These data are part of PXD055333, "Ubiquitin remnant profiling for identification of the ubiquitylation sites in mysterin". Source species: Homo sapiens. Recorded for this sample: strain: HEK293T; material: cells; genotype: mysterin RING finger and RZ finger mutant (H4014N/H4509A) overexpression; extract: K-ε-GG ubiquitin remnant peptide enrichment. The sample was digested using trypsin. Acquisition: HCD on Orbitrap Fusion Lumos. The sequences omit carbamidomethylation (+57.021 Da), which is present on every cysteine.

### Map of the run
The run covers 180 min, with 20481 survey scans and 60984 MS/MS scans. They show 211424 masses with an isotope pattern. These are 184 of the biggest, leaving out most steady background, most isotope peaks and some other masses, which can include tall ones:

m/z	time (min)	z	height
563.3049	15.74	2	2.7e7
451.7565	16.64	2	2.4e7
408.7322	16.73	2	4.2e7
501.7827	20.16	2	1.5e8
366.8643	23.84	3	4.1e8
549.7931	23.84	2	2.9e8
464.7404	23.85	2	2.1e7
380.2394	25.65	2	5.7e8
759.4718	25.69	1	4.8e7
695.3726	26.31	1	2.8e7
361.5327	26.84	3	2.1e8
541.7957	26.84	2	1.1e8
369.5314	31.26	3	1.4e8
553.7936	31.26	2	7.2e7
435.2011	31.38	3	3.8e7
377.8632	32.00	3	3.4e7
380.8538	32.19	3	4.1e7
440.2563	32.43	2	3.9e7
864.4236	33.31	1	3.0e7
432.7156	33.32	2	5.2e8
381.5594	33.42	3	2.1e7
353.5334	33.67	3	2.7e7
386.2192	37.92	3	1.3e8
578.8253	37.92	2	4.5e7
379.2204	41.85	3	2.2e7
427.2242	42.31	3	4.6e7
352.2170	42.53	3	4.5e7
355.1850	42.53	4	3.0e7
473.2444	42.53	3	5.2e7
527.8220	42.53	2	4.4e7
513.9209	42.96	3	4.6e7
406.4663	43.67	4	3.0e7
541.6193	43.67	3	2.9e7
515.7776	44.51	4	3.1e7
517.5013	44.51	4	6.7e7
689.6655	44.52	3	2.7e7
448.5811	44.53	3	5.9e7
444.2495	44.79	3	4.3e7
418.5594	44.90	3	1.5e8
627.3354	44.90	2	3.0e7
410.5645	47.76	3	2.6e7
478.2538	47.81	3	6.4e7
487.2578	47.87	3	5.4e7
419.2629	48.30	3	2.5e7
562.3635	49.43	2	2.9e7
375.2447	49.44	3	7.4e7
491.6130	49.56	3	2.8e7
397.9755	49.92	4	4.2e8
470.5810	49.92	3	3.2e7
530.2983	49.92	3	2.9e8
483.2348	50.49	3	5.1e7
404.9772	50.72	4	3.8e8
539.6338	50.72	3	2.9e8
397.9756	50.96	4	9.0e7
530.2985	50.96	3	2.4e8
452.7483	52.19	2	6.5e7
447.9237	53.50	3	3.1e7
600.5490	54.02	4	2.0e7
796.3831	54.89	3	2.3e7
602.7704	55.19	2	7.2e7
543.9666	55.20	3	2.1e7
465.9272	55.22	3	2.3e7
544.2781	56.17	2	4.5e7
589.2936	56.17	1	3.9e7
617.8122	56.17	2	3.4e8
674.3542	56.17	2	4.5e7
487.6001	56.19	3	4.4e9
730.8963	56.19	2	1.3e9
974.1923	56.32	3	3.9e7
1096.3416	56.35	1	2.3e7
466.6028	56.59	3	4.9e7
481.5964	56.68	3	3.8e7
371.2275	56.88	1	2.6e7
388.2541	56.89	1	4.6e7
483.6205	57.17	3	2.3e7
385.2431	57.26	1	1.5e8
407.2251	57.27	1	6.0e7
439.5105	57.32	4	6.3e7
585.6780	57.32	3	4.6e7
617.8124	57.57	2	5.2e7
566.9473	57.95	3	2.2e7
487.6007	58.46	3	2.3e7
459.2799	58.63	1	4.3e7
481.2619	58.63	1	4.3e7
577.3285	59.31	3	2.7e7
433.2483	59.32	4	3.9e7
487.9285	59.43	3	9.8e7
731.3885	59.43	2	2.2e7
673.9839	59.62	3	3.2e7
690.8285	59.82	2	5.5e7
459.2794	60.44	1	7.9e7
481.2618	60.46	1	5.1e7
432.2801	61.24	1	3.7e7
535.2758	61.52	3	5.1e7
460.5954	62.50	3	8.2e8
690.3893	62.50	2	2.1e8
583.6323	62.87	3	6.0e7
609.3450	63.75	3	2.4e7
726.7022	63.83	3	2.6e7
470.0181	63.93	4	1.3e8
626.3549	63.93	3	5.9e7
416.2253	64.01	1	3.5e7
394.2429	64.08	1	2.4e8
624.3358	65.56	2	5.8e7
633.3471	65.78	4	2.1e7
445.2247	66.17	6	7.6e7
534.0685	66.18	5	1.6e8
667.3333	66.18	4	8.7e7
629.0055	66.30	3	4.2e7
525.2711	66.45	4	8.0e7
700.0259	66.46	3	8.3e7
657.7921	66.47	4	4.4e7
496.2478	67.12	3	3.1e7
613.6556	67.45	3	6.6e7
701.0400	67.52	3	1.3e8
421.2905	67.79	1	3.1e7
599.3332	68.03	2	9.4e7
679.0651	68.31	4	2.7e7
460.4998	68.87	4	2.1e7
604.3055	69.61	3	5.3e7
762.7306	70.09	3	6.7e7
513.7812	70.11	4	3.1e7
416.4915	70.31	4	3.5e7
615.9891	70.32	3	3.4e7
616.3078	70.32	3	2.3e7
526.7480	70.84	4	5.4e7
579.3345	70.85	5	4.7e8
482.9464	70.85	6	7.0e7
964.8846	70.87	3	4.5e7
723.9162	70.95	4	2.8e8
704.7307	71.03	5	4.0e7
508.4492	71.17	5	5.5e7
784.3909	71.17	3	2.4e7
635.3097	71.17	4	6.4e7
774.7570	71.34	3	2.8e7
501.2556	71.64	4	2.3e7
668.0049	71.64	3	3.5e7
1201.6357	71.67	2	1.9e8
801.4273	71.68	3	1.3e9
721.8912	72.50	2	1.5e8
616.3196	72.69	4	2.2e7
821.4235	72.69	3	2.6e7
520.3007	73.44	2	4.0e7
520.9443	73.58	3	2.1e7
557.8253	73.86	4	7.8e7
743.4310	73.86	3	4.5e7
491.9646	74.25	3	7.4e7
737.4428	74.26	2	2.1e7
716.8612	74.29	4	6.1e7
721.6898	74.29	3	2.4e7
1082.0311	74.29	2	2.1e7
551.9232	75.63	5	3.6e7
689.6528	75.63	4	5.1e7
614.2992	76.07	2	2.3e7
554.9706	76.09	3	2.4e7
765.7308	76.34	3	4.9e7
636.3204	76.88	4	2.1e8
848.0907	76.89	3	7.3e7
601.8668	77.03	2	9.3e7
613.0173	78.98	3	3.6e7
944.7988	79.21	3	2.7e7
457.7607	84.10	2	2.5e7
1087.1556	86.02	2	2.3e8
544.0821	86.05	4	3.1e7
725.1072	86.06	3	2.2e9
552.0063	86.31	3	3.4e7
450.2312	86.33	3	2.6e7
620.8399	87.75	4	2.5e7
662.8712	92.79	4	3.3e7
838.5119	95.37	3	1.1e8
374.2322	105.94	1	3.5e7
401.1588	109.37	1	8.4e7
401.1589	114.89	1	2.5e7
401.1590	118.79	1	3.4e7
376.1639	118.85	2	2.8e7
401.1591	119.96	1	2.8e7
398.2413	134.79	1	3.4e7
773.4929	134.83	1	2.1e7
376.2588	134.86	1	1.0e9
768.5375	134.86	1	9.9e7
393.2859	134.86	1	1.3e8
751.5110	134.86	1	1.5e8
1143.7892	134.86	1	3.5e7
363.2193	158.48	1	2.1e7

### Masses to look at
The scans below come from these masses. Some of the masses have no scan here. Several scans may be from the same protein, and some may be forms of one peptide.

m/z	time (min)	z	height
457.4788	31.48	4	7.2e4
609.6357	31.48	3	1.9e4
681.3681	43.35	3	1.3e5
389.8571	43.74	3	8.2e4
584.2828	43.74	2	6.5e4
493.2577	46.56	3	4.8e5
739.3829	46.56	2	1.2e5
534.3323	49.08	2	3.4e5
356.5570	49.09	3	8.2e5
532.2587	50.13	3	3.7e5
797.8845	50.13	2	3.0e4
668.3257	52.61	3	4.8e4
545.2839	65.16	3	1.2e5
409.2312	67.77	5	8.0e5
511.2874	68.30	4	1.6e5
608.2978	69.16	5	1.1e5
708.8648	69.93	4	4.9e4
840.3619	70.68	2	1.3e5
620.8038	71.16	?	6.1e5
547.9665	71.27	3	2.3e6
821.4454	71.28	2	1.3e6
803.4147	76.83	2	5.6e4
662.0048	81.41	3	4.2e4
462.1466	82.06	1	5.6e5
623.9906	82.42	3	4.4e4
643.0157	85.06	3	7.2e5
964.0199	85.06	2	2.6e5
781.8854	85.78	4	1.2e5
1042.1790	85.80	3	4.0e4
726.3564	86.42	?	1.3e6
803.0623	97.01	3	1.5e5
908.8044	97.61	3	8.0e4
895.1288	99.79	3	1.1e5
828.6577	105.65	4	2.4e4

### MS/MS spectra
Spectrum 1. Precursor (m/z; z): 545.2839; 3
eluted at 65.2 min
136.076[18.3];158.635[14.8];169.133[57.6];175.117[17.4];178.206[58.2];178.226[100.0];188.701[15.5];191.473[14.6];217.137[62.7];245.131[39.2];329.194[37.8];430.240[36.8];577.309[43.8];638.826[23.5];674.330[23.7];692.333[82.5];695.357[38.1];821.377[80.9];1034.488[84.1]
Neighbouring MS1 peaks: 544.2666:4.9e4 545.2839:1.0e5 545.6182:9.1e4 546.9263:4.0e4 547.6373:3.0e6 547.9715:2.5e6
Leading candidate: IMLK[GG]NVEDFTGPR (near certain)
Interpreted peaks: 175.117 = y1; 329.194 = y3; 430.240 = y4; 577.309 = y5; 692.333 = y6; 821.377 = y7; 1034.488 = y9; 695.357 = y11²⁺; 245.131 = b2; 674.330 = y6-H2O; 217.137 = a2

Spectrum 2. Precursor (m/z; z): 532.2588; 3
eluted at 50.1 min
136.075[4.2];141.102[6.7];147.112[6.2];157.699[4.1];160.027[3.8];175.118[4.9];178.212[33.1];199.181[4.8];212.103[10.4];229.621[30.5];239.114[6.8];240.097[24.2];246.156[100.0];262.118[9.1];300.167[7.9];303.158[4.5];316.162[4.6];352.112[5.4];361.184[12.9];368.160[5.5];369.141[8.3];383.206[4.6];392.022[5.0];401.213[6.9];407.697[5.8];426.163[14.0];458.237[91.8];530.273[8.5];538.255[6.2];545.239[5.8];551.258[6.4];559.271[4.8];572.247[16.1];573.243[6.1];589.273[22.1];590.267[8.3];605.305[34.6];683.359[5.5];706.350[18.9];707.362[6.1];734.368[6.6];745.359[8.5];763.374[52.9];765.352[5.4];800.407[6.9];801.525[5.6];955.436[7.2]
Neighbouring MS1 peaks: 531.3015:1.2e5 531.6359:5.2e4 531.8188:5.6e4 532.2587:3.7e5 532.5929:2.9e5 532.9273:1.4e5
Leading candidate: QQEGFK[GG]GTFPDAR (near certain)
Interpreted peaks: 175.118 = y1; 246.156 = y2; 361.184 = y3; 458.237 = y4; 229.621 = y4²⁺; 605.305 = y5; 303.158 = y5²⁺; 706.350 = y6; 763.374 = y7; 590.267 = b5; 745.359 = y7-H2O; 239.114 = b2-H2O; 240.097 = b2-NH3; 368.160 = b3-H2O; 369.141 = b3-NH3; 426.163 = b4-NH3; 572.247 = b5-H2O; 407.697 = b6-H2O²⁺; 300.167 = int. K[GG]G; 383.206 = int. K[GG]GT-H2O; 401.213 = int. K[GG]GT

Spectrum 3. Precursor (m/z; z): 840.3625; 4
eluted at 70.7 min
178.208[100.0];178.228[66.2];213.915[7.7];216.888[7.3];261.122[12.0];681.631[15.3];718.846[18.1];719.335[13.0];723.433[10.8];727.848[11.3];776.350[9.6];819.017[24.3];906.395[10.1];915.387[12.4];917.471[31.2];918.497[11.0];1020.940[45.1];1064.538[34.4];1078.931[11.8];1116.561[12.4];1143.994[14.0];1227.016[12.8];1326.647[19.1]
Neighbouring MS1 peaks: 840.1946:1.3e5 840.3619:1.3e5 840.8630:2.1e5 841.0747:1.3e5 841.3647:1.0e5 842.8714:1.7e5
Leading candidate: GEPYMSIQPAEDPDDYDDGFSMK[GG]HTATAR (toss-up)
Interpreted peaks: 1116.561 = y9; 1020.940 = y17²⁺; 1227.016 = y21²⁺; 906.395 = b8

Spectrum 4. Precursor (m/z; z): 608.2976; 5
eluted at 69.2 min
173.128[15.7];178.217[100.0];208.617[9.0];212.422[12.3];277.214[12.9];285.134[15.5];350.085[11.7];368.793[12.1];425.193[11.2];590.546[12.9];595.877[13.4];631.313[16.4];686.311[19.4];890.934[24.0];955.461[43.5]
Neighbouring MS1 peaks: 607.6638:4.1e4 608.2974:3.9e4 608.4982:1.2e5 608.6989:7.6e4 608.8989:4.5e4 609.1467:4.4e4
Leading candidate: FHAIGCLETVEGEK[GG]QQEHEVQWLR (toss-up)
Interpreted peaks: 890.934 = y13²⁺; 955.461 = y14²⁺; 285.134 = b2; 686.311 = b6

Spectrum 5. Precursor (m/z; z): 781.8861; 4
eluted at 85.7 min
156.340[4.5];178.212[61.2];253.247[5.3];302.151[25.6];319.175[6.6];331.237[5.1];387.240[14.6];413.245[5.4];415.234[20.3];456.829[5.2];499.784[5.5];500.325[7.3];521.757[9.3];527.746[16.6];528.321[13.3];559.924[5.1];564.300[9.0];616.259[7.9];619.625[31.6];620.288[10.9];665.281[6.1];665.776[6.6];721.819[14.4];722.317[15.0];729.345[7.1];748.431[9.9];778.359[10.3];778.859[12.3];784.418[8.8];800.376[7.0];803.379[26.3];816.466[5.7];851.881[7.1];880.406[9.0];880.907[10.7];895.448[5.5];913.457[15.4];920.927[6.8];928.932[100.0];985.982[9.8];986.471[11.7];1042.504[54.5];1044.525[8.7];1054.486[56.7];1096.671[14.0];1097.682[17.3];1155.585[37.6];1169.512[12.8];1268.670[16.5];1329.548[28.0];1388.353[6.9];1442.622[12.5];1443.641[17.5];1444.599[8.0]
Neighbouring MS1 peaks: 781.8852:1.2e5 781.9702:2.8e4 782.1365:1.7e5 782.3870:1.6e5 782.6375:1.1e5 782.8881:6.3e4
Leading candidate: LK[GG]GIEEEEILPGFILCDPNNLCHSGR (near certain)
Interpreted peaks: 319.175 = y3; 616.259 = y5; 729.345 = y6; 1054.486 = y9; 527.746 = y9²⁺; 1169.512 = y10; 1329.548 = y11; 665.281 = y11²⁺; 1442.622 = y12; 721.819 = y12²⁺; 778.359 = y13²⁺; 851.881 = y14²⁺; 880.406 = y15²⁺; 928.932 = y16²⁺; 619.625 = y16³⁺; 413.245 = b3; 784.418 = b6; 913.457 = b7; 1042.504 = b8; 521.757 = b8²⁺; 1155.585 = b9; 1268.670 = b10; 302.151 = y3-NH3; 895.448 = b7-H2O; 415.234 = int. LPGF; 528.321 = int. PGFIL; 722.317 = y12²⁺+i; 778.859 = y13²⁺+i; 880.907 = y15²⁺+i

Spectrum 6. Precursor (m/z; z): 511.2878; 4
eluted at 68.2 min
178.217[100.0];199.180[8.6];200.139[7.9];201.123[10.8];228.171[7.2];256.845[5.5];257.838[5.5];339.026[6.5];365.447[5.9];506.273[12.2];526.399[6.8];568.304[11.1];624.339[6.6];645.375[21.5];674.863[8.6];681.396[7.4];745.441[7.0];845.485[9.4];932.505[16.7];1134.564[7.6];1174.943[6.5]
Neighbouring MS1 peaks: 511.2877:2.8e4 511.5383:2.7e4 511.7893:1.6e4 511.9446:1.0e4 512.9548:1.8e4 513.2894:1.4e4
Leading candidate: KVPDK[GG]LLDSSTVTHLFK (likely); K[GG]VPDKLLDSSTVTHLFK (long shot)
The site of the modification is ambiguous.
Interpreted peaks, assuming the first: 645.375 = y5; 845.485 = y7; 932.505 = y8; 1134.564 = y10; 624.339 = y11²⁺; 228.171 = b2; 681.396 = int. PDK[GG]LL

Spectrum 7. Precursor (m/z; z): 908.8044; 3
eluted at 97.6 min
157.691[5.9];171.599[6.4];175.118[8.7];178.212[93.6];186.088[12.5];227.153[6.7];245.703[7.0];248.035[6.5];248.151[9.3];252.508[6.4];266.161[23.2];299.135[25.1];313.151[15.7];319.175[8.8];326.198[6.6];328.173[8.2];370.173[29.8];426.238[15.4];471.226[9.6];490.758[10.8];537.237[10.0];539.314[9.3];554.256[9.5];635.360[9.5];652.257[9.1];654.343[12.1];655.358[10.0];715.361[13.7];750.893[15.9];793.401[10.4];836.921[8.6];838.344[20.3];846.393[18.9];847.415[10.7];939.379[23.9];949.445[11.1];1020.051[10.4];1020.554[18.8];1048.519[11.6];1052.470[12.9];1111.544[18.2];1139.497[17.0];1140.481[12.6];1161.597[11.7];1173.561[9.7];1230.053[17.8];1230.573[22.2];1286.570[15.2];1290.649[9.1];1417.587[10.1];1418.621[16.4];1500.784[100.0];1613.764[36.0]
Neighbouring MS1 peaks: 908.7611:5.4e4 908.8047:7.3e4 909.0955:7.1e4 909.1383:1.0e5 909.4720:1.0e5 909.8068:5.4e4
Leading candidate: [Acetyl]-AANATTNPSQLLPLELVDK[GG]CIGSR (near certain)
Interpreted peaks: 175.118 = y1; 319.175 = y3; 949.445 = y7; 1048.519 = y8; 1161.597 = y9; 1290.649 = y10; 1500.784 = y12; 750.893 = y12²⁺; 1020.051 = y17²⁺; 299.135 = b3; 370.173 = b4; 471.226 = b5; 1111.544 = b11; 554.256 = b6-H2O; 313.151 = int. TNP; 426.238 = int. PSQL; 1020.554 = y17²⁺+i
Probable co-eluting peptide: HKPFVSHFMPVMFSLTWDMACR (3+), giving 266.161 = b2; 652.257 = y5; 939.379 = y7; 1052.470 = y8; 1139.497 = y9; 1286.570 = y10

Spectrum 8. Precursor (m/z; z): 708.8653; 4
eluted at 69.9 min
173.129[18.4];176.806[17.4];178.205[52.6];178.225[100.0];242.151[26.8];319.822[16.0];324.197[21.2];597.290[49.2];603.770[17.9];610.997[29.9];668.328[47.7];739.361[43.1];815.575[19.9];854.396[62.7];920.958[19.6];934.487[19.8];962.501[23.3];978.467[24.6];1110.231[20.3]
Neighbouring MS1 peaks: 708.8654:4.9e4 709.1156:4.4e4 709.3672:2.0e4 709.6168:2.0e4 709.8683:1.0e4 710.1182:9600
Leading candidate: QIVLSK[GG]VDQSLHTNTSLDAASEYAK (toss-up)
Interpreted peaks: 597.290 = y5; 668.328 = y6; 739.361 = y7; 854.396 = y8; 242.151 = b2

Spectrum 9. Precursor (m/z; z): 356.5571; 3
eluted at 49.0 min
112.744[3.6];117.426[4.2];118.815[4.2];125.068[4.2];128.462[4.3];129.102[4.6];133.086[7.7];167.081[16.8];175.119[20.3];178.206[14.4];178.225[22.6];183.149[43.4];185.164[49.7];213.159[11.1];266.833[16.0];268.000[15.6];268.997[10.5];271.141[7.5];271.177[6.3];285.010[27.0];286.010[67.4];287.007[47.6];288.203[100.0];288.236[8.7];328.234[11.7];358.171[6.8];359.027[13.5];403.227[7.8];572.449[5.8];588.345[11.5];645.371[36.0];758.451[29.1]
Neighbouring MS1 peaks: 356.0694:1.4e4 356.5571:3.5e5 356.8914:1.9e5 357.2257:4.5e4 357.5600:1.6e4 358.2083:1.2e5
Leading candidate: IVPIK[GG]DIR (near certain)
Interpreted peaks: 175.119 = y1; 288.203 = y2; 403.227 = y3; 645.371 = y4; 758.451 = y5; 213.159 = b2; 271.177 = y2-NH3; 185.164 = a2; 358.171 = int. K[GG]D

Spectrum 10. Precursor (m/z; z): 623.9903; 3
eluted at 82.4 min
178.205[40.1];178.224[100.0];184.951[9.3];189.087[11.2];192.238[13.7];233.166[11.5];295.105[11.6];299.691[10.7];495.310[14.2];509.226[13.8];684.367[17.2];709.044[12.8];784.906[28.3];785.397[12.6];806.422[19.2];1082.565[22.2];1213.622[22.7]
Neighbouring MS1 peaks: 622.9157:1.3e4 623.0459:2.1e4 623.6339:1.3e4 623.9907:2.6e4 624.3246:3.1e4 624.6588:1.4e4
Leading candidate: STIGGQIMYLTGMVDKR (very likely)
Interpreted peaks: 806.422 = y7; 1082.565 = y9; 1213.622 = y10; 784.906 = y14²⁺; 189.087 = b2

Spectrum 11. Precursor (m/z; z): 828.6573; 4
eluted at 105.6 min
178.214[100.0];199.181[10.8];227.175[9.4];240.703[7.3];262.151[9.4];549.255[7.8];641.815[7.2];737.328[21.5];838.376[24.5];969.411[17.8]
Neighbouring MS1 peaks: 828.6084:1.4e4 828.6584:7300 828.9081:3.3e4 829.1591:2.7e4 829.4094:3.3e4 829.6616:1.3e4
Leading candidate: LLDSSTVTHLFK[GG]ITENIGCVMTGMTADSR (toss-up)
Interpreted peaks: 262.151 = y2; 549.255 = y5; 737.328 = y7; 838.376 = y8; 969.411 = y9; 227.175 = b2; 199.181 = a2

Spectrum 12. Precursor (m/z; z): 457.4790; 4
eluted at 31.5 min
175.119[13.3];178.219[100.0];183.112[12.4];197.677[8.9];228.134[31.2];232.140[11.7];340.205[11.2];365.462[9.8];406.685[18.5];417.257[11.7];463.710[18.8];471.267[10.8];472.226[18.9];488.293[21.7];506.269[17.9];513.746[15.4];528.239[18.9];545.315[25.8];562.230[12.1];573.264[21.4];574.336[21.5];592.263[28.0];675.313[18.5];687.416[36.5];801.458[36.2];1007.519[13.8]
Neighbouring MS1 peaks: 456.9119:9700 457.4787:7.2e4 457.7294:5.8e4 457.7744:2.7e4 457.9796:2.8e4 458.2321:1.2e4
Leading candidate: RM[Oxidation]EELHNQEVQK[GG]R (near certain)
Interpreted peaks: 175.119 = y1; 417.257 = y2; 545.315 = y3; 562.230 = b4; 675.313 = b5; 406.685 = b6²⁺; 463.710 = b7²⁺; 592.263 = b9²⁺

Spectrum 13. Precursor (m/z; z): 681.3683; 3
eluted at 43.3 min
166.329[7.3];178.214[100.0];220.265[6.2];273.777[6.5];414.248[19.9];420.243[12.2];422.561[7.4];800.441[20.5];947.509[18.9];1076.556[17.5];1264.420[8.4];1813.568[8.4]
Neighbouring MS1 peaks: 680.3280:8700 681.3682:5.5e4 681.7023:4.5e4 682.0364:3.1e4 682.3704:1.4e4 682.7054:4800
Leading candidate: GRPSGK[GG]GIVEFSGK[GG]PAAR (long shot)
Interpreted peaks: 414.248 = y4; 800.441 = y7; 947.509 = y8; 1076.556 = y9

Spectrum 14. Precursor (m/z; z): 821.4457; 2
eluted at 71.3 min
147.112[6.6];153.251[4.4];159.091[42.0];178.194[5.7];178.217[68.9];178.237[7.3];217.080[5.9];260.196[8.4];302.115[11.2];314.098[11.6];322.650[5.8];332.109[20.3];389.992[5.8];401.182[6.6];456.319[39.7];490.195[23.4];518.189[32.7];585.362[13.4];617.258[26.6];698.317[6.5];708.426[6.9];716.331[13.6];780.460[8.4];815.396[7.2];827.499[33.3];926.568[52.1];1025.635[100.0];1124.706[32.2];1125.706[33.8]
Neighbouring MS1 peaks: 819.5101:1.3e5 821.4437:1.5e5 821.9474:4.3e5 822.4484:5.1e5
Leading candidate: DTDWVVVK[GG]EPVIK (near certain)
Interpreted peaks: 147.112 = y1; 260.196 = y2; 456.319 = y4; 585.362 = y5; 827.499 = y6; 926.568 = y7; 1025.635 = y8; 1124.706 = y9; 217.080 = b2; 332.109 = b3; 518.189 = b4; 617.258 = b5; 716.331 = b6; 815.396 = b7; 314.098 = b3-H2O; 698.317 = b6-H2O; 490.195 = a4; 302.115 = int. DW; 401.182 = int. DWV; 159.091 = Imm-W; 1125.706 = y9+i

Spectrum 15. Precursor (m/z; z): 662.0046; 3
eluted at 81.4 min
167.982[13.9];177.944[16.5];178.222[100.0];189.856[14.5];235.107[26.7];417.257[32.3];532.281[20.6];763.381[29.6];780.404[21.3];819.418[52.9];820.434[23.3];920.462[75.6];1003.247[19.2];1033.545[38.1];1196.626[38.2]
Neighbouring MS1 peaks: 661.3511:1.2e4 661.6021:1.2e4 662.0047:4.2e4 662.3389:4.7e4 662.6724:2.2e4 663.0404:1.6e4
Leading candidate: STIGGQIMYLTGMVDK[GG]R (very likely)
Interpreted peaks: 417.257 = y2; 532.281 = y3; 819.418 = y6; 920.462 = y7; 1033.545 = y8; 1196.626 = y9

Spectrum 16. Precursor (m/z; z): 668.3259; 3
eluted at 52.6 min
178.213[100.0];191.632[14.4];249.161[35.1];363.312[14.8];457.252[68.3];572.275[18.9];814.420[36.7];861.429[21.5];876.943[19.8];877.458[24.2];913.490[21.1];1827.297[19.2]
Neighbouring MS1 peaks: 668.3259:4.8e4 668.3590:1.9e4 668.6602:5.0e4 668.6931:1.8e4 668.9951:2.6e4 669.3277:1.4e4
Leading candidate: IYQGSSGSYFVK[GG]DPQGR (very likely)
Interpreted peaks: 457.252 = y4; 572.275 = y5; 814.420 = y6; 913.490 = y7; 249.161 = a2

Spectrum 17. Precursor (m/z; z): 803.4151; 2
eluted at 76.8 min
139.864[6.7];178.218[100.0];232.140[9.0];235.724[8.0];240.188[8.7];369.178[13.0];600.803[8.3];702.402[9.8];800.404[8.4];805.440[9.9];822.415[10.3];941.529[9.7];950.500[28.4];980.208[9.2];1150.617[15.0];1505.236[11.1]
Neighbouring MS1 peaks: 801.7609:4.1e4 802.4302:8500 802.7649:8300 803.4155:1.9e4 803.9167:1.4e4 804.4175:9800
Leading candidate: [Gln->pyro-Glu]-QGLSSSIFTK[GG]DLGR (very likely)
Interpreted peaks: 232.140 = y2; 702.402 = y5; 950.500 = y7; 1150.617 = y9; 369.178 = b4

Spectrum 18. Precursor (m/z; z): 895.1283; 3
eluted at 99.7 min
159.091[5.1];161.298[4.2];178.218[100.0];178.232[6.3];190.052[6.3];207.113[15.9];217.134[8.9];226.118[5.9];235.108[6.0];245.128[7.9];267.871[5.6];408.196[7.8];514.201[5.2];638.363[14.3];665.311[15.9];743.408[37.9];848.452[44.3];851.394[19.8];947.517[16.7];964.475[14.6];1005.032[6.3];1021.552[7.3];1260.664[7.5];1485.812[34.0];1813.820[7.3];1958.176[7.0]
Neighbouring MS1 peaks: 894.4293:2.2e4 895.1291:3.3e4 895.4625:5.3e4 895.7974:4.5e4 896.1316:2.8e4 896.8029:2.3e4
Leading candidate: AYPFYWAWLPQAK[GG]VPFSQEIK (very likely)
Interpreted peaks: 848.452 = y7; 947.517 = y8; 1485.812 = y12; 743.408 = y12²⁺; 1021.552 = y16²⁺; 235.108 = b2; 207.113 = a2; 408.196 = int. YPF; 638.363 = int. PQAK[GG]V; 665.311 = int. PFYWA; 851.394 = int. PFYWAW; 159.091 = Imm-W

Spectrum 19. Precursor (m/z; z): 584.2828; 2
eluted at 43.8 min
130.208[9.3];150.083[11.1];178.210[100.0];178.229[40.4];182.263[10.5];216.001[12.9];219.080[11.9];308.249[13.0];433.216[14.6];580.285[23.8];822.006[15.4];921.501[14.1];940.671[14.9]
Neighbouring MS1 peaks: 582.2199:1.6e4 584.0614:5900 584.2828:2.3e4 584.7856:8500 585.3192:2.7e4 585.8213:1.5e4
Leading candidate: DMVK[GG]FGGSGR (very likely)
Interpreted peaks: 433.216 = y5; 580.285 = y6; 921.501 = y8; 219.080 = a2

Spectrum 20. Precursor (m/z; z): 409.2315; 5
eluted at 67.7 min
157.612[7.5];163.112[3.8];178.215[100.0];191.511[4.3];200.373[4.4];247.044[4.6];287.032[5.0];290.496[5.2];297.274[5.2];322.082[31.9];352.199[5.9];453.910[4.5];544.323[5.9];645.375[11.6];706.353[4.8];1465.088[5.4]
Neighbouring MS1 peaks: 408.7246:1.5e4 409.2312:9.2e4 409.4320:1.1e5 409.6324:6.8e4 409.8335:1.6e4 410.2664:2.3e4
Leading candidate: K[GG]VPDKLLDSSTVTHLFK (toss-up); KVPDK[GG]LLDSSTVTHLFK (long shot)
The site of the modification is ambiguous.
Interpreted peaks, assuming the first: 544.323 = y4; 645.375 = y5

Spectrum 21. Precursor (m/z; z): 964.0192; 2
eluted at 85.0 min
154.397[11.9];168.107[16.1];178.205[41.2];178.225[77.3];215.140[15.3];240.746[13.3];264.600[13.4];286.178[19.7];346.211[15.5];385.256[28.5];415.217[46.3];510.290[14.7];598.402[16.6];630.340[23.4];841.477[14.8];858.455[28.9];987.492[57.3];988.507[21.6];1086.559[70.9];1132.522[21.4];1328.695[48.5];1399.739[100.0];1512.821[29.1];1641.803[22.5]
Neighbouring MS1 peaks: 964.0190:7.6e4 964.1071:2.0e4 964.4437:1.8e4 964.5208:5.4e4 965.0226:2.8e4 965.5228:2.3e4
Leading candidate: TLAEIAK[GG]VELDNMPLR (near certain)
Interpreted peaks: 385.256 = y3; 630.340 = y5; 858.455 = y7; 987.492 = y8; 1086.559 = y9; 1328.695 = y10; 1399.739 = y11; 1512.821 = y12; 215.140 = b2; 286.178 = b3; 415.217 = b4; 841.477 = b7; 510.290 = b5-H2O

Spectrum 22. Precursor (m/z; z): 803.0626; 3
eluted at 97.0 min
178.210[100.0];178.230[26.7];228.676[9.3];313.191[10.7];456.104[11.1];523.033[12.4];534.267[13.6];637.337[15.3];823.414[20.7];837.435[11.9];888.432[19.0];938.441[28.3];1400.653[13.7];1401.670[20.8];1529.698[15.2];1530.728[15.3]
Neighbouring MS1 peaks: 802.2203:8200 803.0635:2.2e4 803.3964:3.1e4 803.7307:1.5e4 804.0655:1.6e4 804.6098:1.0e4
Leading candidate: VGSFQLFVEGYK[GG]DADYWLR (very likely)
Interpreted peaks: 637.337 = y4; 823.414 = y6; 938.441 = y7; 1400.653 = y10; 1529.698 = y11; 888.432 = y13²⁺

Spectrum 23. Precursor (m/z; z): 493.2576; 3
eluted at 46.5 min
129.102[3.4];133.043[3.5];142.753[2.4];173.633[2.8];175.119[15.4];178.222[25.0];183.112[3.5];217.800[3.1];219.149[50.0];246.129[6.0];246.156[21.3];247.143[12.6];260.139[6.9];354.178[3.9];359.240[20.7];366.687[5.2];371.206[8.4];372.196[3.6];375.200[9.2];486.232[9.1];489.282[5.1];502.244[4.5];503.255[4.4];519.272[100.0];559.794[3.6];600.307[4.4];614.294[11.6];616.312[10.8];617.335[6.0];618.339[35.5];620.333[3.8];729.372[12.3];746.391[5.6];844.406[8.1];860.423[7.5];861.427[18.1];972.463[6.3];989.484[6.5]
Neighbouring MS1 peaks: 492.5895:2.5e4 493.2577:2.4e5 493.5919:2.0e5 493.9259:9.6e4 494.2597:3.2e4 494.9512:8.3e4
Leading candidate: FVK[GG]QDQVCIAR (near certain)
Interpreted peaks: 175.119 = y1; 246.156 = y2; 359.240 = y3; 519.272 = y4; 260.139 = y4²⁺; 618.339 = y5; 746.391 = y6; 861.427 = y7; 989.484 = y8; 616.312 = y9²⁺; 247.143 = b2; 489.282 = b3; 617.335 = b4; 366.687 = b5²⁺; 860.423 = b6; 502.244 = y4-NH3; 729.372 = y6-NH3; 844.406 = y7-NH3; 972.463 = y8-NH3; 600.307 = b4-NH3; 219.149 = a2; 371.206 = int. K[GG]Q; 486.232 = int. K[GG]QD; 133.043 = Imm-C(cam)

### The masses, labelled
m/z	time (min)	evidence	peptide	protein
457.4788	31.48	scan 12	RM[Oxidation]EELHNQEVQK[GG]R	NONO
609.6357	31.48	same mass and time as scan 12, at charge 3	RM[Oxidation]EELHNQEVQK[GG]R	NONO
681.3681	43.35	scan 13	GRPSGK[GG]GIVEFSGK[GG]PAAR (only a guess)	NONO, if the peptide is right
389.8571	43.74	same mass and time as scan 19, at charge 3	DMVK[GG]FGGSGR	DNMT1
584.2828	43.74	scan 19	DMVK[GG]FGGSGR	DNMT1
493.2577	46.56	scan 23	FVK[GG]QDQVCIAR	GSPT1 (or a close relative)
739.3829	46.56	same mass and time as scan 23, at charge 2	FVK[GG]QDQVCIAR	GSPT1 (or a close relative)
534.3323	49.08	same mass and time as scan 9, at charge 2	IVPIK[GG]DIR	IDE
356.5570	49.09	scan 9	IVPIK[GG]DIR	IDE
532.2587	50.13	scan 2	QQEGFK[GG]GTFPDAR	NONO
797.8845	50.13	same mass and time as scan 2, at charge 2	QQEGFK[GG]GTFPDAR	NONO
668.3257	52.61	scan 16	IYQGSSGSYFVK[GG]DPQGR	PI4K2A
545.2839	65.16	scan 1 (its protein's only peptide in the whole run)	IMLK[GG]NVEDFTGPR	SPCS3 (rests on one peptide)
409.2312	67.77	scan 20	K[GG]VPDKLLDSSTVTHLFK (only a guess)	PSMA6, if the peptide is right
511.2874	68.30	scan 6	KVPDK[GG]LLDSSTVTHLFK (site uncertain)	PSMA6
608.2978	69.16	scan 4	FHAIGCLETVEGEK[GG]QQEHEVQWLR (uncertain)	TRAF2, if the peptide is right
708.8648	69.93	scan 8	QIVLSK[GG]VDQSLHTNTSLDAASEYAK (uncertain)	NLN, if the peptide is right
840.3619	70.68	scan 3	GEPYMSIQPAEDPDDYDDGFSMK[GG]HTATAR (uncertain)	SMARCE1, if the peptide is right
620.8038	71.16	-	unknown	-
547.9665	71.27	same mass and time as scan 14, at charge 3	DTDWVVVK[GG]EPVIK	PI4K2A
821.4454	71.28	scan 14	DTDWVVVK[GG]EPVIK	PI4K2A
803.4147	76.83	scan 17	[Gln->pyro-Glu]-QGLSSSIFTK[GG]DLGR	ALDH7A1
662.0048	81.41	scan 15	STIGGQIMYLTGMVDK[GG]R	GSPT1
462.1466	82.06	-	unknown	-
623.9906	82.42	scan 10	STIGGQIMYLTGMVDKR	GSPT1
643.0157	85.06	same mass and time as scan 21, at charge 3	TLAEIAK[GG]VELDNMPLR	NONO
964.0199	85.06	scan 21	TLAEIAK[GG]VELDNMPLR	NONO
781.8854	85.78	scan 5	LK[GG]GIEEEEILPGFILCDPNNLCHSGR	GSPT1
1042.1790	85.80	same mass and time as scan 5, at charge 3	LK[GG]GIEEEEILPGFILCDPNNLCHSGR	GSPT1
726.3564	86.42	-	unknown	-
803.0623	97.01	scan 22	VGSFQLFVEGYK[GG]DADYWLR	PI4K2A
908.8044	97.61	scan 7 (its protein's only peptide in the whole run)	[Acetyl]-AANATTNPSQLLPLELVDK[GG]CIGSR	LSM5 (rests on one peptide)
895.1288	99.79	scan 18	AYPFYWAWLPQAK[GG]VPFSQEIK	PI4K2A
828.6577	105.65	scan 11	LLDSSTVTHLFK[GG]ITENIGCVMTGMTADSR (uncertain)	PSMA6, if the peptide is right

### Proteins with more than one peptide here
- Scans 2, 12 and 21: 3 peptides of Non-POU domain-containing octamer-binding protein (NONO, Q15233). These scans cover residues 120-135, 325-337 and 366-378 of its 471 residues. Scan 13 may belong here too.
- Scans 5, 10, 15 and 23: 3 peptides of Eukaryotic peptide chain release factor GTP-binding subunit ERF3A (GSPT1, P15170). These scans cover residues 88-104, 366-391 and 446-456 of its 499 residues. 1 of the peptides could also come from a close relative.
- Scans 14, 16, 18 and 22: 4 peptides of Phosphatidylinositol 4-kinase type 2-alpha (PI4K2A, Q9BTU6). These scans cover residues 130-146, 257-275, 329-341 and 361-381 of its 479 residues.